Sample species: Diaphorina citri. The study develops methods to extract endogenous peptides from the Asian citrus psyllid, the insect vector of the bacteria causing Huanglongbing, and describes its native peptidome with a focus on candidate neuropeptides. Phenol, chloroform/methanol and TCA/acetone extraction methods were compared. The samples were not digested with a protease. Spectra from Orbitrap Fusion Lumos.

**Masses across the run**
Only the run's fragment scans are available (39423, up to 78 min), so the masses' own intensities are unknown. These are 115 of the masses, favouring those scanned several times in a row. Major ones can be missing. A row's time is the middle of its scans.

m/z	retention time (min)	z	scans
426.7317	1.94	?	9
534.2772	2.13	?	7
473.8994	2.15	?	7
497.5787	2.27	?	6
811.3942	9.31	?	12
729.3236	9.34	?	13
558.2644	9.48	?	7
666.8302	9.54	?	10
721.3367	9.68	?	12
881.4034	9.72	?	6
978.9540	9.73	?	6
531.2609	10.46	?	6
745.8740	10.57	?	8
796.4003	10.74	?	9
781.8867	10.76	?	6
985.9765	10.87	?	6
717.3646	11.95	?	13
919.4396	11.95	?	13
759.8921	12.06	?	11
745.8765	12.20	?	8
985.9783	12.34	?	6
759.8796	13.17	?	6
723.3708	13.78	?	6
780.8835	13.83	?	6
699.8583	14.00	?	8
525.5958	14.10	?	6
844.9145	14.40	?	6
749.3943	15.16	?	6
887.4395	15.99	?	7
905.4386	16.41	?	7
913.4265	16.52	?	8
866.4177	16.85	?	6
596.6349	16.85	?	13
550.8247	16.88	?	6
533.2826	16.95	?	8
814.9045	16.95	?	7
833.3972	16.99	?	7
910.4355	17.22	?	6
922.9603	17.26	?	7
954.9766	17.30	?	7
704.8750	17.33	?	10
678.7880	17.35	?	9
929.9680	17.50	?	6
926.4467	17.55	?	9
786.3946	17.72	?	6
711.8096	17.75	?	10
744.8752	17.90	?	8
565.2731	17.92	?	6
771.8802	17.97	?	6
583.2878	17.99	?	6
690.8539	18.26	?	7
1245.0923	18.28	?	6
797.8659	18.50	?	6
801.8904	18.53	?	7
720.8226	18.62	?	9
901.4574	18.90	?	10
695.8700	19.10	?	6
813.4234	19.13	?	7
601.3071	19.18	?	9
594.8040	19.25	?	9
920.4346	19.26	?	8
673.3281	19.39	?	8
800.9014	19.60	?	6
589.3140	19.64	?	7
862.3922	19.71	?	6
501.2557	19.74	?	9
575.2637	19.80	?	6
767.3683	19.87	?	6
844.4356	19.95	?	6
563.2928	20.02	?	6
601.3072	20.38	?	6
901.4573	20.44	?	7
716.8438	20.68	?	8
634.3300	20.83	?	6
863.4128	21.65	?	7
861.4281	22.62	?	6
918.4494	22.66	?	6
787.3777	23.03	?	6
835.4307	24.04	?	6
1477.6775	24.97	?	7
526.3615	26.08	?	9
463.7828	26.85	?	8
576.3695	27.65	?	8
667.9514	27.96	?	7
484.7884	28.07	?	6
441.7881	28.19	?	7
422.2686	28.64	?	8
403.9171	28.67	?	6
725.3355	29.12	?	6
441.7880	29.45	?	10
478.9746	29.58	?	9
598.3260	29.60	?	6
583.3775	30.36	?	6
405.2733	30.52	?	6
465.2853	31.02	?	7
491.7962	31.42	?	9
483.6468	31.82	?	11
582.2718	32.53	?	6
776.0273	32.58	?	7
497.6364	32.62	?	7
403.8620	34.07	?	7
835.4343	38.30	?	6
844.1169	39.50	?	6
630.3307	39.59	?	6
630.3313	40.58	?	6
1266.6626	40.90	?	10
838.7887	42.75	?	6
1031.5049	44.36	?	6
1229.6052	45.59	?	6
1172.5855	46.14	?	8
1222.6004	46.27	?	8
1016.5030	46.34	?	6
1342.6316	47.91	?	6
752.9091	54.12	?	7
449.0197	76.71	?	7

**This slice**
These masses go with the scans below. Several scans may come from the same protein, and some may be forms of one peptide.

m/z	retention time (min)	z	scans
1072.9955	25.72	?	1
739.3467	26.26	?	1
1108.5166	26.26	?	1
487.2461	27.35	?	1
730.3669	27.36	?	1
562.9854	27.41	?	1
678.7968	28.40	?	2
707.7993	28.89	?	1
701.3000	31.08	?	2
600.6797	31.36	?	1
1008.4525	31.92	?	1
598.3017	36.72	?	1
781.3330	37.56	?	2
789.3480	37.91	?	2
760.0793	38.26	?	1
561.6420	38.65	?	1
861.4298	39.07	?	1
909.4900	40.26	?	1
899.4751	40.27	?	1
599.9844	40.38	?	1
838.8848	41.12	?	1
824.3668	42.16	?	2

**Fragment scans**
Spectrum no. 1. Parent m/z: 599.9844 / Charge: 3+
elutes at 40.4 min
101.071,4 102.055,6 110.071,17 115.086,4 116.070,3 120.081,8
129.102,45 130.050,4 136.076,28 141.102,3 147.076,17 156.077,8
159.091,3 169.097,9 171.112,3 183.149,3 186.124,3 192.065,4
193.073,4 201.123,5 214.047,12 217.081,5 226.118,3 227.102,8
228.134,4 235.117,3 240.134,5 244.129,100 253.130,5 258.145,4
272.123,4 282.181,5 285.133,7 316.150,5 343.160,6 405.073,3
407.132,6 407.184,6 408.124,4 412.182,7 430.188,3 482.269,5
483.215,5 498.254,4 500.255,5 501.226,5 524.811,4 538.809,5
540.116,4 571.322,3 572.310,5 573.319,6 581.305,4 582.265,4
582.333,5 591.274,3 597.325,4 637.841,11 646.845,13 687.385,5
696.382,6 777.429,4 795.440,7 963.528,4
Fragment annotation:
imm. Q: 101.071
imm. E: 102.055
imm. H: 110.071
y1-NH3: 130.050
imm. Y: 136.076
int PA-CO: 141.102
y1: 147.076
int PA: 169.097
int LS: 201.123
b2: 217.081
y2-H2O: 226.118
y2-NH3: 227.102
y2: 244.129
int LPA: 282.181
int SEV: 316.150
b9++: 482.269
int PAISE: 498.254
b10++: 538.809
b11-H2O++: 573.319
b11++: 582.333
int PAISEV: 597.325
b12-H2O++: 637.841
b12++: 646.845
b13-H2O++: 687.385
b13++: 696.382
b7-H2O: 777.429
b7: 795.440
b9: 963.528
Match: DTKHLSLPAISEVYPQ (99%)
From: Allergen Cr-PI (LOC103514781, A0A1S4EI64)

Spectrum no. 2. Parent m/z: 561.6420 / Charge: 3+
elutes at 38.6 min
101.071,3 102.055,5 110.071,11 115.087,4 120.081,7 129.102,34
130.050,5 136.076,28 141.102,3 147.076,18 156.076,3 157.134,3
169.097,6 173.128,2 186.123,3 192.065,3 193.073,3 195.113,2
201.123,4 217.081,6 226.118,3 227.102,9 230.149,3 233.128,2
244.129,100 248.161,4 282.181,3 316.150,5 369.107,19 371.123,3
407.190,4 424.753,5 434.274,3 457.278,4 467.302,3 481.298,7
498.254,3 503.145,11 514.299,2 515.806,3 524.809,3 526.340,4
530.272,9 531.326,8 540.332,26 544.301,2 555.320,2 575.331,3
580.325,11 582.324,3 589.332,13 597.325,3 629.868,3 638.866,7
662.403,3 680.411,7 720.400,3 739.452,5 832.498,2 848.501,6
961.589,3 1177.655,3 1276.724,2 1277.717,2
Compared with scan 1, the neutral mass is about 115.03 Da lighter. Shared peaks include scan 1's y1 and y2. Shifted by that mass, divided by the ion's charge: that scan's b7 to 680.411 (b6 here), b9 to 848.501 (b8 here), b9++ to 424.753 (b8++ here), b10++ to 481.298 (b9++ here), b11++ to 524.809 (b10++ here).
Fragment annotation:
imm. Q: 101.071
imm. E: 102.055
imm. H: 110.071
y1-NH3: 130.050
imm. Y: 136.076
int PA-CO: 141.102
y1: 147.076
int PA: 169.097
int LS-CO: 173.128
int LS: 201.123
int SE: 217.081
y2-H2O: 226.118
y2-NH3: 227.102
b2: 230.149
y2: 244.129
int LPA: 282.181
int SEV: 316.150
y3: 407.190
b8++: 424.753
b9++: 481.298
int PAISE: 498.254
b10-H2O++: 515.806
b10++: 524.809
b11-H2O++: 580.325
b11++: 589.332
int PAISEV: 597.325
b12-H2O++: 629.868
b12++: 638.866
b6-H2O: 662.403
b6: 680.411
b13++: 720.400
b8: 848.501
b9: 961.589
b11: 1177.655
b12: 1276.724
b12 isotope: 1277.717
Match: TKHLSLPAISEVYPQ (99%)
From: Allergen Cr-PI (LOC103514781, A0A1S4EI64)

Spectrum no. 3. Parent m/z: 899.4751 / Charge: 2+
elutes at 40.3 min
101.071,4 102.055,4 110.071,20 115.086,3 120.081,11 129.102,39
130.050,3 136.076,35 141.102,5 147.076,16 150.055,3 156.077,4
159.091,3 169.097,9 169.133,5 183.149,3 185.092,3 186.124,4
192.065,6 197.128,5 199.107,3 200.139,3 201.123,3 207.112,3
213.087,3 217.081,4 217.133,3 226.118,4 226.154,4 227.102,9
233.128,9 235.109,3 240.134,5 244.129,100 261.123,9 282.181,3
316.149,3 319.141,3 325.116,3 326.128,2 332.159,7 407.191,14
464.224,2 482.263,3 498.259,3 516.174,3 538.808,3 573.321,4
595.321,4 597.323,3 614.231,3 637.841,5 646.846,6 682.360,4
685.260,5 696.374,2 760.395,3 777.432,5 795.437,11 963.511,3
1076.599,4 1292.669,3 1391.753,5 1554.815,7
The same neutral mass as scan 1, at another charge and at about the same time. The peaks in common include that scan's b2, b7, b9++, b10++, b12++, b13++, y1 and y2.
Fragment annotation:
imm. Q: 101.071
imm. E: 102.055
imm. H: 110.071
y1-NH3: 130.050
imm. Y: 136.076
int PA-CO: 141.102
y1: 147.076
int PA: 169.097
int LS: 201.123
b2: 217.081
y2-H2O: 226.118
y2-NH3: 227.102
int YP-CO: 233.128
y2: 244.129
int YP: 261.123
int LPA: 282.181
int SEV: 316.149
y3: 407.191
b4-H2O: 464.224
b9++: 482.263
int PAISE: 498.259
b10++: 538.808
b11-H2O++: 573.321
b5: 595.321
int PAISEV: 597.323
b12-H2O++: 637.841
b12++: 646.846
b6: 682.360
b13++: 696.374
b7-H2O: 777.432
b7: 795.437
b10: 1076.599
b12: 1292.669
b13: 1391.753
b14: 1554.815
Match: DTKHLSLPAISEVYPQ (99%)
From: Allergen Cr-PI (LOC103514781, A0A1S4EI64)

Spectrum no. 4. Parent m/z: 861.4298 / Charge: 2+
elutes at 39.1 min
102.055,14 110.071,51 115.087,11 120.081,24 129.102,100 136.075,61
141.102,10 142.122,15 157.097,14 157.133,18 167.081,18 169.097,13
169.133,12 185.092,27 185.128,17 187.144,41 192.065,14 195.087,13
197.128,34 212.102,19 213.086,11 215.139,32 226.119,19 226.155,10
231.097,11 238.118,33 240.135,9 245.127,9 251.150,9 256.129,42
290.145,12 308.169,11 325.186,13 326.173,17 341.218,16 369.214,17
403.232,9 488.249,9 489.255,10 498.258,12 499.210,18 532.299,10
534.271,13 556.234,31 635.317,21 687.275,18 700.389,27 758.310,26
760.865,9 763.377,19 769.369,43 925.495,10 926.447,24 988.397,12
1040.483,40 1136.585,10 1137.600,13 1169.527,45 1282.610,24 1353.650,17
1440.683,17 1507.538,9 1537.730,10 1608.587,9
Fragment annotation:
imm. E: 102.055
imm. Y: 136.075
a2: 157.133
b2: 185.128
int APS-H2O: 238.118
int APS: 256.129
y2: 290.145
a4: 341.218
b4: 369.214
y3: 403.232
int PSALE: 498.258
y4: 534.271
y5: 635.317
y13-NH3++: 760.865
y6: 763.377
y13++: 769.369
y7: 926.447
y8: 1040.483
y9: 1169.527
y10: 1282.610
y11: 1353.650
y12: 1440.683
y13: 1537.730
Match: LAPSALENYQTMLRD (99%)
From: Allergen Cr-PI (LOC103514781, A0A1S4EI64)

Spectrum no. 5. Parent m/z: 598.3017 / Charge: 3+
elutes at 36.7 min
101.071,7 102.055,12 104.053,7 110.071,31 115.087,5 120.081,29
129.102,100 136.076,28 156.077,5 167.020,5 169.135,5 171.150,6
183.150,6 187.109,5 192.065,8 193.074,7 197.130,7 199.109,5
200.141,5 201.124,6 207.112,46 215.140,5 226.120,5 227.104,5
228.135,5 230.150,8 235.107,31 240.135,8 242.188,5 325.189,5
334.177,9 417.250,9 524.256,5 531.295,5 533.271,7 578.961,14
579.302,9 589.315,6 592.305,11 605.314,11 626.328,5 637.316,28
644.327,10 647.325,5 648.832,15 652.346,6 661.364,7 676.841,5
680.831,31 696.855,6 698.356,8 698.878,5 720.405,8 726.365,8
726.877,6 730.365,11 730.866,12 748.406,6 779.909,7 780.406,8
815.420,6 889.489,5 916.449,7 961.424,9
Fragment annotation:
imm. E: 102.055
imm. M: 104.053
imm. F: 120.081
imm. Y: 136.076
a2: 207.112
b2: 235.107
b3: 334.177
y4: 524.256
parent-H2O+++: 592.305
y10-CH4SO++: 605.314
b11-H2O++: 626.328
y10++: 637.316
y11-CH4SO++: 648.832
y5: 652.346
y11++: 680.831
y12++: 730.365
y12++ isotope: 730.866
y13++: 779.909
y13++ isotope: 780.406
y6: 815.420
y7: 916.449
Match: SFVVSPLM(ox)TYKEYGR (99%)
From: Allergen Cr-PI (LOC103514781, A0A1S4EI64)

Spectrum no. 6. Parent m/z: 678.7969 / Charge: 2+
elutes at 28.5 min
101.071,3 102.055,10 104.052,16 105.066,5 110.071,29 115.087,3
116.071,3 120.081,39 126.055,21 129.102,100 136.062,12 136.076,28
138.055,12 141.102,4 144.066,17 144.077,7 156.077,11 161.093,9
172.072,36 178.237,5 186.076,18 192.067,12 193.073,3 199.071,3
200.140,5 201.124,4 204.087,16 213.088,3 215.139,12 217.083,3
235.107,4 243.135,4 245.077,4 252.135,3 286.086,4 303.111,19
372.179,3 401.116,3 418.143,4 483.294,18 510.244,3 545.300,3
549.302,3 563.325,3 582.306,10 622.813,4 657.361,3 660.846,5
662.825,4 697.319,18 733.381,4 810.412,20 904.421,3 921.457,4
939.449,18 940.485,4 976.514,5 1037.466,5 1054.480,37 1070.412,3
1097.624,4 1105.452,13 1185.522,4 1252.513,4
Fragment annotation:
imm. E: 102.055
imm. M: 104.052
y1: 105.066
imm. F: 120.081
a2: 144.077
b2: 172.072
y2: 252.135
b3-NH3: 286.086
b3: 303.111
b4-NH3: 401.116
b4: 418.143
y5: 582.306
y6: 697.319
y7: 810.412
y8-H2O: 921.457
y8: 939.449
y9-NH3: 1037.466
y9: 1054.480
b10: 1105.452
y10: 1185.522
b11: 1252.513
Match: NGMDEIDRSSFS-(amid) (99%)
From: Neuropeptide PDF (A0A2U9PFS5)

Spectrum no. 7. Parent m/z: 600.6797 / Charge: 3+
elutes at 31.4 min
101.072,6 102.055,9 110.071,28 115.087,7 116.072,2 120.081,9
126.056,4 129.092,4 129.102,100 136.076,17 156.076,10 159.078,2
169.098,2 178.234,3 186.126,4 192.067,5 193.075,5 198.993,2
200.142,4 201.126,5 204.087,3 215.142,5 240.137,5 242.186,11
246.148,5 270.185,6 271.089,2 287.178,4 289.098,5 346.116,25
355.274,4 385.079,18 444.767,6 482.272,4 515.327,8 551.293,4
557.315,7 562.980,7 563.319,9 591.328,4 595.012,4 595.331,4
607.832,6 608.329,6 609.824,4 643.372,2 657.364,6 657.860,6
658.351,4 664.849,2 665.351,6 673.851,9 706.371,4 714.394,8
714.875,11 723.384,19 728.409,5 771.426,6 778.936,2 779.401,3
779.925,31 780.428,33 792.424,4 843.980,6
Fragment annotation:
imm. Q: 101.072
imm. H: 110.071
b2: 242.186
y2: 246.148
b3: 355.274
y7++: 444.767
y4: 482.272
parent-NH3+++: 595.012
y10++: 609.824
y11-H2O++: 664.849
y11++: 673.851
y12-NH3++: 714.875
y12++: 723.384
b12++: 728.409
y13-NH3++: 771.426
y13++: 779.925
y13++ isotope: 780.428
y14++: 843.980
Match: IKLVQTNDLRHHVNL (99%)
From: Isocitrate dehydrogenase [NAD] subunit gamma, mitochondrial-like isoform X1 (LOC103516741, A0A1S4EKI7)

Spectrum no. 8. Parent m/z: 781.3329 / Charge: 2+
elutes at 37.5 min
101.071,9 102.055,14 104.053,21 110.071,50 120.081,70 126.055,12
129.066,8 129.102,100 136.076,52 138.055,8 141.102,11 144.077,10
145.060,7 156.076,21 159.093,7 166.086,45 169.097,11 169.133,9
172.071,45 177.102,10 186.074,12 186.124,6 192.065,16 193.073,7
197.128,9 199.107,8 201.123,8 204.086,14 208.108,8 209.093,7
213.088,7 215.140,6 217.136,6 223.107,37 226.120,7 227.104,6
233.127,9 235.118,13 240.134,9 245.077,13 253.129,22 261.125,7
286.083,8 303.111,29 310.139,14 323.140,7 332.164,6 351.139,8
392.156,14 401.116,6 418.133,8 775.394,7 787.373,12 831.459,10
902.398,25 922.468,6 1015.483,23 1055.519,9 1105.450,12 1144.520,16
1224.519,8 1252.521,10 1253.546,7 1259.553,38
Relative to scan 6, this peptide measures about 205.07 Da heavier. The peaks in common include scan 6's b2, b3, b10 and b11. Moved by the same mass: that scan's y1 to 310.139 (y3 here), y5 to 787.373 (y7 here), y6 to 902.398 (y8 here), y7 to 1015.483 (y9 here), y8 to 1144.520 (y10 here).
Fragment annotation:
imm. E: 102.055
imm. M: 104.053
imm. F: 120.081
a2: 144.077
int SG: 145.060
y1: 166.086
b2: 172.071
y2: 223.107
int DE: 245.077
b3-NH3: 286.083
b3: 303.111
y3: 310.139
y7: 787.373
y8: 902.398
y9: 1015.483
b10: 1105.450
y10: 1144.520
b11: 1252.521
y11: 1259.553
Match: NGMDEIDRSSFSGF (99%)
From: Neuropeptide PDF (A0A2U9PFS5)

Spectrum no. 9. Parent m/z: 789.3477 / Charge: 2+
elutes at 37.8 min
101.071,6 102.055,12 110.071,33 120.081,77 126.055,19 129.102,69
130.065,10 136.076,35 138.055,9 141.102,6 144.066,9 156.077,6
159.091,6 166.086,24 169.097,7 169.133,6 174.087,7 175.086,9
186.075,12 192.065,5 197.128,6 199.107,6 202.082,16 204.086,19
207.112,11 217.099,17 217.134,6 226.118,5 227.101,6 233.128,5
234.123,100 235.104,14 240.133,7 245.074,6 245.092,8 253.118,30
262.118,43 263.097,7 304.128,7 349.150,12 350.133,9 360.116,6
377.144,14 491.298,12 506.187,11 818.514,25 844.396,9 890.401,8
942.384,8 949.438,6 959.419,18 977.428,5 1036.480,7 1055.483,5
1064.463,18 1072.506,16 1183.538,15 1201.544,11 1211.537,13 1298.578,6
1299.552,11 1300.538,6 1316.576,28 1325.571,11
Fragment annotation:
imm. E: 102.055
imm. F: 120.081
y1: 166.086
int NS-CO: 174.087
int NS: 202.082
a2: 234.123
y2-H2O: 235.104
int DE: 245.074
b2-NH3: 245.092
y2: 253.118
b2: 262.118
a3: 349.150
y3-NH3: 350.133
b3-NH3: 360.116
b3: 377.144
b4: 506.187
y7: 844.396
b7: 890.401
y8-NH3: 942.384
a8: 949.438
y8: 959.419
b8: 977.428
y9-NH3: 1055.483
b9: 1064.463
y9: 1072.506
y10-H2O: 1183.538
y10: 1201.544
b10: 1211.537
y11-NH3: 1299.552
y11: 1316.576
b11: 1325.571
Match: NFDEIDRSSFNSF (99%)
From: Neuropeptide PDF (A0A2U9PFS5)

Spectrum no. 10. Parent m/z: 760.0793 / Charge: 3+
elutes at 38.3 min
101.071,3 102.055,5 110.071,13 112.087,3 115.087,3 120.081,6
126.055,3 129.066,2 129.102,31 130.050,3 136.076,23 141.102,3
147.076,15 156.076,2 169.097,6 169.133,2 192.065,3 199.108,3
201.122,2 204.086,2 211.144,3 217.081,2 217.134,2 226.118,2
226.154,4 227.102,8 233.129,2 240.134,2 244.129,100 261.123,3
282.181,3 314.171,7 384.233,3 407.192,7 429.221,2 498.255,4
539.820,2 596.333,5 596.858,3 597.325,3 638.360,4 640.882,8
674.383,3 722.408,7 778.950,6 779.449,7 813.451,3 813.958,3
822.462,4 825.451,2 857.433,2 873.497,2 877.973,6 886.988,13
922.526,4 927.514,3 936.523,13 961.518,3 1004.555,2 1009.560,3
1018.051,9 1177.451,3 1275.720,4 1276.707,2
Relative to scan 3, the neutral mass is about 480.28 Da heavier. Recurring here: that scan's y1, y2 and y3. Shifted by that mass, divided by the ion's charge: that scan's b7 to 1275.720 (b11 here), b9++ to 722.408 (b13++ here), b10++ to 778.950 (b14++ here), b12++ to 886.988 (b16++ here), b13++ to 936.523 (b17++ here).
Fragment annotation:
imm. Q: 101.071
imm. E: 102.055
imm. H: 110.071
imm. R-NH3: 112.087
y1-H2O: 129.066
y1-NH3: 130.050
imm. Y: 136.076
int PA-CO: 141.102
y1: 147.076
int PA: 169.097
int LS: 201.122
int LP: 211.144
int DT: 217.081
y2-H2O: 226.118
y2-NH3: 227.102
int YP-CO: 233.129
y2: 244.129
int YP: 261.123
int LPA: 282.181
b3: 384.233
y3: 407.192
int PAISE: 498.255
int PAISEV: 597.325
b11++: 638.360
b13++: 722.408
b14++: 778.950
b14++ isotope: 779.449
b15-H2O++: 813.451
b15-NH3++: 813.958
b15++: 822.462
b7: 825.451
b16-H2O++: 877.973
b16++: 886.988
b17-H2O++: 927.514
b17++: 936.523
b18++: 1018.051
b11: 1275.720
Match: VQRPDTKHLSLPAISEVYPQ (99%)
From: Allergen Cr-PI (LOC103514781, A0A1S4EI64)

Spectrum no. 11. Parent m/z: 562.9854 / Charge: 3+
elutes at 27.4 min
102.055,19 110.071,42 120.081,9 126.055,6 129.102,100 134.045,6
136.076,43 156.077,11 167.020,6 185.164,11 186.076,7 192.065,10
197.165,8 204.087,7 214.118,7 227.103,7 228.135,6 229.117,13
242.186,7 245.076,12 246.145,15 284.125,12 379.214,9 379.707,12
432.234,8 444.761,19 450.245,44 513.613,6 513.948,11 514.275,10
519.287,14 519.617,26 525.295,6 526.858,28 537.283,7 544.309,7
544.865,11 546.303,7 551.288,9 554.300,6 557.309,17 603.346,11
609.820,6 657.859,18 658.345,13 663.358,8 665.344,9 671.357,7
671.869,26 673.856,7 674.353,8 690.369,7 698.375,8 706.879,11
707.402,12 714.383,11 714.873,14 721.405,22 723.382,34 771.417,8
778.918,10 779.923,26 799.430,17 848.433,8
Compared with scan 7, this peptide measures about 113.08 Da lighter. The peaks in common include scan 7's y2, y7++, y10++, y11++, y12++ and y13++. Moved by the same mass, divided by the ion's charge: that scan's b3 to 242.186 (b2 here), b12++ to 671.869 (b11++ here).
Fragment annotation:
imm. H: 110.071
y2-H2O: 228.135
y2-NH3: 229.117
b2: 242.186
y2: 246.145
y6-NH3++: 379.707
y7++: 444.761
int LRHH: 544.309
parent-NH3+++: 557.309
b10++: 603.346
y10++: 609.820
b11-NH3++: 663.358
b11++: 671.869
y11++: 673.856
y11++ isotope: 674.353
y12-H2O++: 714.383
y12-NH3++: 714.873
b12++: 721.405
y12++: 723.382
y13-NH3++: 771.417
y13++: 779.923
b7: 799.430
Match: KLVQTNDLRHHVNL (99%)
From: Isocitrate dehydrogenase [NAD] subunit gamma, mitochondrial-like isoform X1 (LOC103516741, A0A1S4EKI7)

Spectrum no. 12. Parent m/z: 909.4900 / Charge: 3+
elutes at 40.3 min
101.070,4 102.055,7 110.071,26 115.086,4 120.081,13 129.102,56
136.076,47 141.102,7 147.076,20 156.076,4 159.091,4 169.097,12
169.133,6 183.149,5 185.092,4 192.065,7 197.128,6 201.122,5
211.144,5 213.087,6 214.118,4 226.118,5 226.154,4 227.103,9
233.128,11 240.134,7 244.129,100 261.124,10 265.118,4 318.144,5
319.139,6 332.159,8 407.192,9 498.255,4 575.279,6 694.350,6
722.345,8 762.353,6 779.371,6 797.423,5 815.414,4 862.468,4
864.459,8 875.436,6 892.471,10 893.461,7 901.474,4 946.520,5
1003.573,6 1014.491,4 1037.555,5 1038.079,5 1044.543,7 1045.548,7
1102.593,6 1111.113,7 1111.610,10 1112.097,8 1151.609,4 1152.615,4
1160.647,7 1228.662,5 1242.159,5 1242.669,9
Relative to scan 10, this peptide measures about 448.23 Da heavier. Recurring here: that scan's y1, y2 and y3. Shifted by that mass, divided by the ion's charge: scan 10's b11++ to 862.468 (b15++ here), b13++ to 946.520 (b17++ here), b16++ to 1111.113 (b20++ here), b17++ to 1160.647 (b21++ here), b18++ to 1242.159 (b22++ here).
Fragment annotation:
imm. Q: 101.070
imm. E: 102.055
imm. H: 110.071
imm. Y: 136.076
int PA-CO: 141.102
y1: 147.076
int PA: 169.097
int LP-CO: 183.149
int PD-CO: 185.092
int LS: 201.122
int LP: 211.144
int PD: 213.087
y2-H2O: 226.118
y2-NH3: 227.103
int YP-CO: 233.128
y2: 244.129
int YP: 261.124
b2: 265.118
b3-H2O: 318.144
y3: 407.192
int PAISE: 498.255
y6: 722.345
b14-NH3++: 797.423
b15++: 862.468
b17++: 946.520
b19-NH3++: 1038.079
b9: 1044.543
b9 isotope: 1045.548
b20-NH3++: 1102.593
b20++: 1111.113
b20++ isotope: 1111.610
b21-H2O++: 1151.609
b21++: 1160.647
b22++: 1242.159
b22++ isotope: 1242.669
Match: YTAIVQRPDTKHLSLPAISEVYPQ (90%)
From: Allergen Cr-PI (LOC103514781, A0A1S4EI64)

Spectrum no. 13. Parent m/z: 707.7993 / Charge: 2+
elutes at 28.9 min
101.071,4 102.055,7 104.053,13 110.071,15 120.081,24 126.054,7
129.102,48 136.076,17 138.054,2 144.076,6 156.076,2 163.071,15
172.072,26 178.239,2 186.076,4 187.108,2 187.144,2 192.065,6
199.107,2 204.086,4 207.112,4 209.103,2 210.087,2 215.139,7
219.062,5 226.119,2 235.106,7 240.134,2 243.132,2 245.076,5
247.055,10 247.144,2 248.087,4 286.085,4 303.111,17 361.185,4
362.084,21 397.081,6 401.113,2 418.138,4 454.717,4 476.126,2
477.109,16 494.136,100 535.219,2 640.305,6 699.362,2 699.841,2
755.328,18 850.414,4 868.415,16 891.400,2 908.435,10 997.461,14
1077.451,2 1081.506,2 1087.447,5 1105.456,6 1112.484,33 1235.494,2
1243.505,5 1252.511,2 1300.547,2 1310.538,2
Relative to scan 8, this peptide measures about 147.07 Da lighter. Recurring here: that scan's b2, b3 and b10. Moved by the same mass: that scan's y3 to 163.071 (y2 here), y7 to 640.305 (y6 here), y8 to 755.328 (y7 here), y9 to 868.415 (y8 here), y10 to 997.461 (y9 here).
Fragment annotation:
imm. E: 102.055
imm. M: 104.053
imm. F: 120.081
a2: 144.076
y2: 163.071
b2: 172.072
b3-NH3: 286.085
b3: 303.111
b4-NH3: 401.113
b4: 418.138
y6: 640.305
y7: 755.328
y8: 868.415
y9: 997.461
b10-H2O: 1087.447
b10: 1105.456
y10: 1112.484
b11-NH3: 1235.494
y12: 1300.547
Match: NGMDEIDRSSFSG (99%)
From: Neuropeptide PDF (A0A2U9PFS5)

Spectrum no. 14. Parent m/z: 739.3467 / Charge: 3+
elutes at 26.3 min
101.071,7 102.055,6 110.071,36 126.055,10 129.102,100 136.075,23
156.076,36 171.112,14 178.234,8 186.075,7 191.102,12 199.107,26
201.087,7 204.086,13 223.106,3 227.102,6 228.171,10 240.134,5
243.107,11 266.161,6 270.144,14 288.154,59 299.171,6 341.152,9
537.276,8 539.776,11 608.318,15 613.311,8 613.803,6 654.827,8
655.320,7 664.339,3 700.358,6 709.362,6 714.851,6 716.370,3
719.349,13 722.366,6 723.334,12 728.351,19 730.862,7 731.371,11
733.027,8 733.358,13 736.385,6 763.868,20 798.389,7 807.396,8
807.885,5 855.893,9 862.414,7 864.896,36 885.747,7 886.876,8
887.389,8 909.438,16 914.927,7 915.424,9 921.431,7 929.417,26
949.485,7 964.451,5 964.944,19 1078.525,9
Fragment annotation:
imm. Q: 101.071
imm. E: 102.055
imm. H: 110.071
int PT-CO: 171.112
y2: 191.102
int PT: 199.107
int EA: 201.087
b2: 243.107
y3-H2O: 270.144
y3: 288.154
b9++: 539.776
b10++: 613.311
b11-H2O++: 654.827
b11-NH3++: 655.320
b12-H2O++: 719.349
b12++: 728.351
b13++: 763.868
b14-H2O++: 798.389
b15-H2O++: 855.893
b15++: 864.896
b16++: 929.417
b8: 949.485
b17++: 964.944
b9: 1078.525
Match: NQIVRNSHEFTEASDEAPTA (99%)
From: Allergen Cr-PI (LOC103514781, A0A1S4EI64)

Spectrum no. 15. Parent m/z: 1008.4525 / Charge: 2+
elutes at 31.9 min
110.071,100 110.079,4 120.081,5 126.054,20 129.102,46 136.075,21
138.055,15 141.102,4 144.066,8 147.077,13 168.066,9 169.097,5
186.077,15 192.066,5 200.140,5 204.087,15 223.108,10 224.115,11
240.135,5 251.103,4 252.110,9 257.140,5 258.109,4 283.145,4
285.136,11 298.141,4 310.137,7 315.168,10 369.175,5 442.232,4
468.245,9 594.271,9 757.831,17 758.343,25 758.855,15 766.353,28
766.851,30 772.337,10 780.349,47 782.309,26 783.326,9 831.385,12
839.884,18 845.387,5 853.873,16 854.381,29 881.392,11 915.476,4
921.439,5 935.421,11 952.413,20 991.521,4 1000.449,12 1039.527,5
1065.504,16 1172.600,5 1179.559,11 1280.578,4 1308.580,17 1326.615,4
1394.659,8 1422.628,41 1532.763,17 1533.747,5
Fragment annotation:
imm. H: 110.071
imm. F: 120.081
imm. Y: 136.075
y1: 147.077
a2: 223.108
int NH-CO: 224.115
b2: 251.103
int NH: 252.110
int HF-CO: 257.140
int HF: 285.136
y2: 310.137
y4: 594.271
b13++: 780.349
b6: 782.309
b14++: 853.873
b14++ isotope: 854.381
b7: 881.392
b15++: 935.421
b8: 952.413
b9: 1065.504
b10: 1179.559
b11: 1308.580
b12: 1422.628
Match: SYMREDVALNENHFYQ (99%)
From: Allergen Cr-PI (LOC103514781, A0A1S4EI64)

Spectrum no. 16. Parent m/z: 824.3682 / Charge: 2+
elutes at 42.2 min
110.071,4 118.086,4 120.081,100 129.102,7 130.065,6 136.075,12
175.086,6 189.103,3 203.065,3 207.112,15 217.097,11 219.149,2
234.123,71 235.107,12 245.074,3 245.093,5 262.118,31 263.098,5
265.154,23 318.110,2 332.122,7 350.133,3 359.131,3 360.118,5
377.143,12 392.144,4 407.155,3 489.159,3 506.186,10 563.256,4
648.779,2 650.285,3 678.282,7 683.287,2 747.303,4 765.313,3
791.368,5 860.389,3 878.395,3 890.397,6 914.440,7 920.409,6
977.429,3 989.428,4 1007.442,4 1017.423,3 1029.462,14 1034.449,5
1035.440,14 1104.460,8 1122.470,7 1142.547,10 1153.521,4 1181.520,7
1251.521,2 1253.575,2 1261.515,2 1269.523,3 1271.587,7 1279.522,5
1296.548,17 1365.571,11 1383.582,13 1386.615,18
Fragment annotation:
y1: 118.086
imm. F: 120.081
int DS: 203.065
int SF-CO: 207.112
int SF-H2O: 217.097
a2: 234.123
int SF: 235.107
b2-NH3: 245.093
b2: 262.118
y2: 265.154
int FDS-H2O: 332.122
int FDS: 350.133
b3-H2O: 359.131
b3-NH3: 360.118
b3: 377.143
int FDE: 392.144
int SGFD: 407.155
b4-NH3: 489.159
b4: 506.186
b11++: 648.779
b12-H2O++: 683.287
b7: 890.397
y8: 914.440
b8: 977.429
b9-NH3: 1017.423
y9: 1029.462
b9: 1034.449
y10: 1142.547
a10: 1153.521
b10: 1181.520
y11-H2O: 1253.575
y11: 1271.587
b11-NH3: 1279.522
b11: 1296.548
b12-H2O: 1365.571
b12: 1383.582
y12: 1386.615
Match: NFDEIDRSGFDSFV (99%)
From: Neuropeptide PDF (A0A2U9PFS5)

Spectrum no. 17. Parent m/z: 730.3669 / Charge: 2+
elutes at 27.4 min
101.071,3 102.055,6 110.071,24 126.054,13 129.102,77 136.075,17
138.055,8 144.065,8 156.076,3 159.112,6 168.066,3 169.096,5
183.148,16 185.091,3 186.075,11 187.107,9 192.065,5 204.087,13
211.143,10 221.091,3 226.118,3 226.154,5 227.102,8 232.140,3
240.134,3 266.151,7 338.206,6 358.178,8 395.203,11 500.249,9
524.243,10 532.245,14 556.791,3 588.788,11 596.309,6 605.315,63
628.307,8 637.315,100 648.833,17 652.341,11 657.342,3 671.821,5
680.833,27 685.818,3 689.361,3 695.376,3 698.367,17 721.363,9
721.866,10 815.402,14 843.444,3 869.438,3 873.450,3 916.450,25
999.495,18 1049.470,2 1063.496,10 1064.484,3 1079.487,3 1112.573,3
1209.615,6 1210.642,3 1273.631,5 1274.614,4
Against scan 5, the neutral mass is about 333.16 Da lighter. The peaks in common include that scan's y4, y5, y6, y7, y10++ and y11++.
Fragment annotation:
imm. E: 102.055
imm. Y: 136.075
a2: 159.112
b2-H2O: 169.096
int PL-CO: 183.148
int SP: 185.091
b2: 187.107
int PL: 211.143
int YG: 221.091
y2: 232.140
b3-H2O: 266.151
int PLM(ox): 358.178
y3: 395.203
y8-CH4SO++: 500.249
y4: 524.243
y8++: 532.245
y9-CH4SO++: 556.791
y9++: 588.788
y10-CH4SO++: 605.315
y10-H2O++: 628.307
y10++: 637.315
y11-CH4SO++: 648.833
y5: 652.341
y11-H2O++: 671.821
y11++: 680.833
parent-CH4SO++: 698.367
parent-H2O++: 721.363
parent-H2O++ isotope: 721.866
y6: 815.402
y7: 916.450
y9-CH4SO: 1112.573
y10: 1273.631
Match: VSPLM(ox)TYKEYGR (99%)
From: Allergen Cr-PI (LOC103514781, A0A1S4EI64)

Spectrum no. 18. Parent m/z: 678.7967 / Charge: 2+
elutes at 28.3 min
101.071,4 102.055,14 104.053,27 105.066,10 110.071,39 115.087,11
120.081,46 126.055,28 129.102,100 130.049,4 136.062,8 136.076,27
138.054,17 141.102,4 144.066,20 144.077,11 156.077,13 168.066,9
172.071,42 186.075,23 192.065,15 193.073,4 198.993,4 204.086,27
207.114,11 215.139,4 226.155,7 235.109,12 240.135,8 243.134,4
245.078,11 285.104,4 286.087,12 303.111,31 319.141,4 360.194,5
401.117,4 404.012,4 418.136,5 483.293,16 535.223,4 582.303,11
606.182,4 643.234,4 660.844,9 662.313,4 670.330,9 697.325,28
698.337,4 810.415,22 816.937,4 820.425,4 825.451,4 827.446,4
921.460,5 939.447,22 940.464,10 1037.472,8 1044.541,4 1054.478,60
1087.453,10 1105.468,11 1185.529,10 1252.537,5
Same precursor as scan 6 and at about the same time. Shared peaks include that scan's b11, y1, y5, y6, y7, y8, y9 and y10.
Fragment annotation:
imm. E: 102.055
imm. M: 104.053
y1: 105.066
imm. F: 120.081
a2: 144.077
b2: 172.071
int SF-CO: 207.114
int EI-CO: 215.139
int SF: 235.109
int EI: 243.134
int DE: 245.078
b3-H2O: 285.104
b3-NH3: 286.087
b3: 303.111
b4-NH3: 401.117
b4: 418.136
y5: 582.303
b6-NH3: 643.234
y6: 697.325
y7: 810.415
y8-H2O: 921.460
y8: 939.447
y9-NH3: 1037.472
y9: 1054.478
b10-H2O: 1087.453
b10: 1105.468
y10: 1185.529
b11: 1252.537
Match: NGMDEIDRSSFS-(amid) (99%)
From: Neuropeptide PDF (A0A2U9PFS5)

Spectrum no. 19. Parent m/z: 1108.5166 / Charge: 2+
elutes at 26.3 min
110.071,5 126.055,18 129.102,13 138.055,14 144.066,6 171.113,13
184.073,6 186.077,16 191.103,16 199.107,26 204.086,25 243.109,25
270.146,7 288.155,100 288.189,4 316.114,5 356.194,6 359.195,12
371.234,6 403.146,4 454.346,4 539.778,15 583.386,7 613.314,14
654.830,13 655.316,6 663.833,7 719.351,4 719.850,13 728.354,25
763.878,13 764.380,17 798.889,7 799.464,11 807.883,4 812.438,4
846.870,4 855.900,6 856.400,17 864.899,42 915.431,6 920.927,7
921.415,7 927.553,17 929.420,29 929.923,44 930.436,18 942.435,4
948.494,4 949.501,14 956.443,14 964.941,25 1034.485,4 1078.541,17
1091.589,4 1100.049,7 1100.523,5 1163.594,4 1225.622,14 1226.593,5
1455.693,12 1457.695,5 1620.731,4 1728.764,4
Same neutral mass as scan 14, in a different charge state and at about the same time. Shared peaks include scan 14's b10++, b12++, b13++, b15++, b16++, b17++, y2 and y3.
Fragment annotation:
imm. H: 110.071
int PT-CO: 171.113
y2: 191.103
int PT: 199.107
b2: 243.109
y3-H2O: 270.146
y3: 288.155
int DEA: 316.114
b3: 356.194
y4: 359.195
int EASD: 403.146
b10++: 613.314
b11-H2O++: 654.830
b11-NH3++: 655.316
b11++: 663.833
b12-H2O++: 719.351
b12-NH3++: 719.850
b12++: 728.354
b13++: 763.878
b13++ isotope: 764.380
b14-NH3++: 798.889
b7: 812.438
b15-H2O++: 855.900
b15-NH3++: 856.400
b15++: 864.899
b16++: 929.420
b16++ isotope: 929.923
b8: 949.501
b17-NH3++: 956.443
b17++: 964.941
b9: 1078.541
b10: 1225.622
b12: 1455.693
b15: 1728.764
Match: NQIVRNSHEFTEASDEAPTA (99%)
From: Allergen Cr-PI (LOC103514781, A0A1S4EI64)

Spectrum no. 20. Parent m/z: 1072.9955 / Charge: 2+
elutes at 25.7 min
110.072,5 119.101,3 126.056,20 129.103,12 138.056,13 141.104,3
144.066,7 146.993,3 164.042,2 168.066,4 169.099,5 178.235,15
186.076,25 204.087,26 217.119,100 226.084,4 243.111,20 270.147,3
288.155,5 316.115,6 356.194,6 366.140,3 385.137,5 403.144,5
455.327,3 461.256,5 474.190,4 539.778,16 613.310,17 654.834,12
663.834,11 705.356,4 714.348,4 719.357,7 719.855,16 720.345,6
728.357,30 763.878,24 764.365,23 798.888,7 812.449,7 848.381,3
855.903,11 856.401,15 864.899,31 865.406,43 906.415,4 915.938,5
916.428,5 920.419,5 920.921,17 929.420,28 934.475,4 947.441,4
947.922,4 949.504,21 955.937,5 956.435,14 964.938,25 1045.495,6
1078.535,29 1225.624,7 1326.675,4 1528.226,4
Against scan 14, this peptide measures about 71.04 Da lighter. Recurring here: scan 14's b9, b9++, b10++, b12++, b13++, b15++, b16++ and b17++. Shifted by that mass: scan 14's y3 to 217.119 (y2 here).
Fragment annotation:
imm. H: 110.072
int AP-CO: 141.104
int AP: 169.099
y2: 217.119
b2-NH3: 226.084
b2: 243.111
y3-H2O: 270.147
y3: 288.155
int DEA: 316.115
b3: 356.194
b9++: 539.778
b10++: 613.310
b11-H2O++: 654.834
b11++: 663.834
b12-H2O++: 719.357
b12++: 728.357
b13++: 763.878
b14-NH3++: 798.888
b7: 812.449
b15-H2O++: 855.903
b15-NH3++: 856.401
b15++: 864.899
b15++ isotope: 865.406
b16-H2O++: 920.419
b16-NH3++: 920.921
b16++: 929.420
b8: 949.504
b17-H2O++: 955.937
b17-NH3++: 956.435
b17++: 964.938
b9: 1078.535
b10: 1225.624
b11: 1326.675
Match: NQIVRNSHEFTEASDEAPT (99%)
From: Allergen Cr-PI (LOC103514781, A0A1S4EI64)

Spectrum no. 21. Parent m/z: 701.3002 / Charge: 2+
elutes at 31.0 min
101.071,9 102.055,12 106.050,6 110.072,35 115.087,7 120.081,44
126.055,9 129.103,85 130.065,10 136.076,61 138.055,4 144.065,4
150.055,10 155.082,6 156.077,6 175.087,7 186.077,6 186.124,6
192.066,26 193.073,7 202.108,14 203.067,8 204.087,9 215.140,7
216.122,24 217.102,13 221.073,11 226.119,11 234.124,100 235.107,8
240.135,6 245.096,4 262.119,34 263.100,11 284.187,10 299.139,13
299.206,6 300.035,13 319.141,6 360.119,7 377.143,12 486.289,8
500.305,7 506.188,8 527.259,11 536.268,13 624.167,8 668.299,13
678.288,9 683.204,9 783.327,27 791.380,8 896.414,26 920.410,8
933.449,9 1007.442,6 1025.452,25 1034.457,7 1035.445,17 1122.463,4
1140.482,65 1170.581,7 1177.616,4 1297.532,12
Against scan 16, this peptide measures about 246.14 Da lighter. Shared peaks include that scan's b2, b3, b4 and b9. Moved by the same mass: scan 16's y8 to 668.299 (y6 here), y9 to 783.327 (y7 here), y10 to 896.414 (y8 here), y11 to 1025.452 (y9 here), y12 to 1140.482 (y10 here).
Fragment annotation:
imm. E: 102.055
y1: 106.050
imm. F: 120.081
y2-H2O: 203.067
a2: 234.124
b2: 262.119
b3-NH3: 360.119
b3: 377.143
b4: 506.188
y6: 668.299
y7: 783.327
y8: 896.414
y9-H2O: 1007.442
y9: 1025.452
b9: 1034.457
y10-H2O: 1122.463
y10: 1140.482
Match: NFDEIDRSGFDS (99%)
From: Neuropeptide PDF (A0A2U9PFS5)

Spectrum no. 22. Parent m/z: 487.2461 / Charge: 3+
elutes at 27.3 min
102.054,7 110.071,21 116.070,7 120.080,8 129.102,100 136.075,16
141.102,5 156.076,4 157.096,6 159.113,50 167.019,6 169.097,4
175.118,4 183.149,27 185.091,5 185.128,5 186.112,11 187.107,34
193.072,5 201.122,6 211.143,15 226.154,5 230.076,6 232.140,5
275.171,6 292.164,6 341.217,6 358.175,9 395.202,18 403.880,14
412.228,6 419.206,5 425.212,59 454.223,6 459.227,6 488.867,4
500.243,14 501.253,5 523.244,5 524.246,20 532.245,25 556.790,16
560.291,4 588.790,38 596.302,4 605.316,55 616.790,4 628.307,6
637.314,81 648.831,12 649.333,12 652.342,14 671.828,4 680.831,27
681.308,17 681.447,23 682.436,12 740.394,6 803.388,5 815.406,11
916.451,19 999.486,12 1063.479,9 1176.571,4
Same neutral mass as scan 17, in a different charge state and at about the same time. The peaks in common include scan 17's y4, y5, y6, y7, y8++, y9++, y10++ and y11++.
Fragment annotation:
imm. E: 102.054
imm. Y: 136.075
int SP-CO: 157.096
a2: 159.113
b2-H2O: 169.097
y1: 175.118
int PL-CO: 183.149
int SP: 185.091
b2: 187.107
int PL: 211.143
y2: 232.140
int YK: 292.164
y3: 395.202
y10+++: 425.212
y11+++: 454.223
int PLM(ox)T: 459.227
y8-H2O++: 523.244
y4: 524.246
y8++: 532.245
y9-CH4SO++: 556.790
y9++: 588.790
y10-CH4SO++: 605.316
y10-H2O++: 628.307
y10++: 637.314
y11-CH4SO++: 648.831
y11-CH4SO++ isotope: 649.333
y5: 652.342
y11-H2O++: 671.828
y11++: 680.831
y6: 815.406
y7: 916.451
y8-CH4SO: 999.486
y8: 1063.479
y9: 1176.571
Match: VSPLM(ox)TYKEYGR (99%)
From: Allergen Cr-PI (LOC103514781, A0A1S4EI64)

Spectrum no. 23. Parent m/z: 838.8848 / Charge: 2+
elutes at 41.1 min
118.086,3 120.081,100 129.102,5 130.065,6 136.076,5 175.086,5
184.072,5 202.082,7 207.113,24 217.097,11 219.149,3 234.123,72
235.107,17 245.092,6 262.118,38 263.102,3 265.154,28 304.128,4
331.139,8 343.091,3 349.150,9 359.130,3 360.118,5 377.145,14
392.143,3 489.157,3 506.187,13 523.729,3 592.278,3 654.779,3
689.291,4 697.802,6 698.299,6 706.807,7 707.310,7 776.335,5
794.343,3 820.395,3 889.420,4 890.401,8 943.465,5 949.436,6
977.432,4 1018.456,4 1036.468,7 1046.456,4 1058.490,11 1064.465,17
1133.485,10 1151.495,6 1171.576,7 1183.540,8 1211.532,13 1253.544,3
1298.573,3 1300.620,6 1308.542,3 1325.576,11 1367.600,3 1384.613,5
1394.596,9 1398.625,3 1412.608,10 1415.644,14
Compared with scan 9, the neutral mass is about 99.07 Da heavier. The peaks in common include that scan's b2, b3, b4, b7, b8, b9, b10 and b11. Moved by the same mass: scan 9's y1 to 265.154 (y2 here), y7 to 943.465 (y8 here), y8 to 1058.490 (y9 here), y9 to 1171.576 (y10 here), y10 to 1300.620 (y11 here).
Fragment annotation:
y1: 118.086
imm. F: 120.081
int NS-H2O: 184.072
int NS: 202.082
int SF-CO: 207.113
int SF-H2O: 217.097
a2: 234.123
int SF: 235.107
b2-NH3: 245.092
b2: 262.118
int FD: 263.102
y2: 265.154
a3: 349.150
b3-NH3: 360.118
b3: 377.145
int FDE: 392.143
b4-NH3: 489.157
b4: 506.187
b9-H2O++: 523.729
b11-NH3++: 654.779
b12-H2O++: 697.802
b12-NH3++: 698.299
b12++: 706.807
b12++ isotope: 707.310
b7: 890.401
y8: 943.465
a8: 949.436
b8: 977.432
a9: 1036.468
b9-H2O: 1046.456
y9: 1058.490
b9: 1064.465
y10: 1171.576
a10: 1183.540
b10: 1211.532
y11: 1300.620
b11-NH3: 1308.542
b11: 1325.576
a12: 1384.613
b12-H2O: 1394.596
y12-NH3: 1398.625
b12: 1412.608
y12: 1415.644
Match: NFDEIDRSSFNSFV (99%)
From: Neuropeptide PDF (A0A2U9PFS5)

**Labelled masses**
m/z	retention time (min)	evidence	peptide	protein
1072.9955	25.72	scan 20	NQIVRNSHEFTEASDEAPT	Allergen Cr-PI (A0A1S4EI64)
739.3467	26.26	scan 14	NQIVRNSHEFTEASDEAPTA	Allergen Cr-PI (A0A1S4EI64)
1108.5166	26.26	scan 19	NQIVRNSHEFTEASDEAPTA	Allergen Cr-PI (A0A1S4EI64)
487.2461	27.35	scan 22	VSPLM(ox)TYKEYGR	Allergen Cr-PI (A0A1S4EI64)
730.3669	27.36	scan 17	VSPLM(ox)TYKEYGR	Allergen Cr-PI (A0A1S4EI64)
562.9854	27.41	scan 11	KLVQTNDLRHHVNL	Isocitrate dehydrogenase [NAD] subunit gamma, mitochondrial-like isoform X1 (A0A1S4EKI7)
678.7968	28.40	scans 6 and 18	NGMDEIDRSSFS-(amid)	Neuropeptide PDF (A0A2U9PFS5)
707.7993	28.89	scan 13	NGMDEIDRSSFSG	Neuropeptide PDF (A0A2U9PFS5)
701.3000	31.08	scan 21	NFDEIDRSGFDS	Neuropeptide PDF (A0A2U9PFS5)
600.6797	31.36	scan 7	IKLVQTNDLRHHVNL	Isocitrate dehydrogenase [NAD] subunit gamma, mitochondrial-like isoform X1 (A0A1S4EKI7)
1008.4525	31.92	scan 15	SYMREDVALNENHFYQ	Allergen Cr-PI (A0A1S4EI64)
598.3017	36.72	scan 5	SFVVSPLM(ox)TYKEYGR	Allergen Cr-PI (A0A1S4EI64)
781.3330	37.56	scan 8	NGMDEIDRSSFSGF	Neuropeptide PDF (A0A2U9PFS5)
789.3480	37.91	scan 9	NFDEIDRSSFNSF	Neuropeptide PDF (A0A2U9PFS5)
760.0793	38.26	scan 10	VQRPDTKHLSLPAISEVYPQ	Allergen Cr-PI (A0A1S4EI64)
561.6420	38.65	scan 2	TKHLSLPAISEVYPQ	Allergen Cr-PI (A0A1S4EI64)
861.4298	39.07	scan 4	LAPSALENYQTMLRD	Allergen Cr-PI (A0A1S4EI64)
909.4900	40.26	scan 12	YTAIVQRPDTKHLSLPAISEVYPQ	Allergen Cr-PI (A0A1S4EI64)
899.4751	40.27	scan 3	DTKHLSLPAISEVYPQ	Allergen Cr-PI (A0A1S4EI64)
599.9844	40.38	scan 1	DTKHLSLPAISEVYPQ	Allergen Cr-PI (A0A1S4EI64)
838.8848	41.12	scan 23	NFDEIDRSSFNSFV	Neuropeptide PDF (A0A2U9PFS5)
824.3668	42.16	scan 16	NFDEIDRSGFDSFV	Neuropeptide PDF (A0A2U9PFS5)

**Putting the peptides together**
- Scans 1, 2, 3, 4, 5, 10, 12, 14, 15, 17, 19, 20 and 22: 10 peptides of Allergen Cr-PI (LOC103514781, A0A1S4EI64). These scans cover residues 145-168, 221-236, 530-544, 583-597 and 833-852 of its 1078 residues.
- Scans 6, 8, 9, 13, 16, 18, 21 and 23: 7 peptides of Neuropeptide PDF (A0A2U9PFS5). These scans cover residues 104-117, 122-135 and 138-151 of its 164 residues.
- Scans 7 and 11: 2 peptides of Isocitrate dehydrogenase [NAD] subunit gamma, mitochondrial-like isoform X1 (LOC103516741, A0A1S4EKI7). These scans cover residues 369-383 of its 383 residues.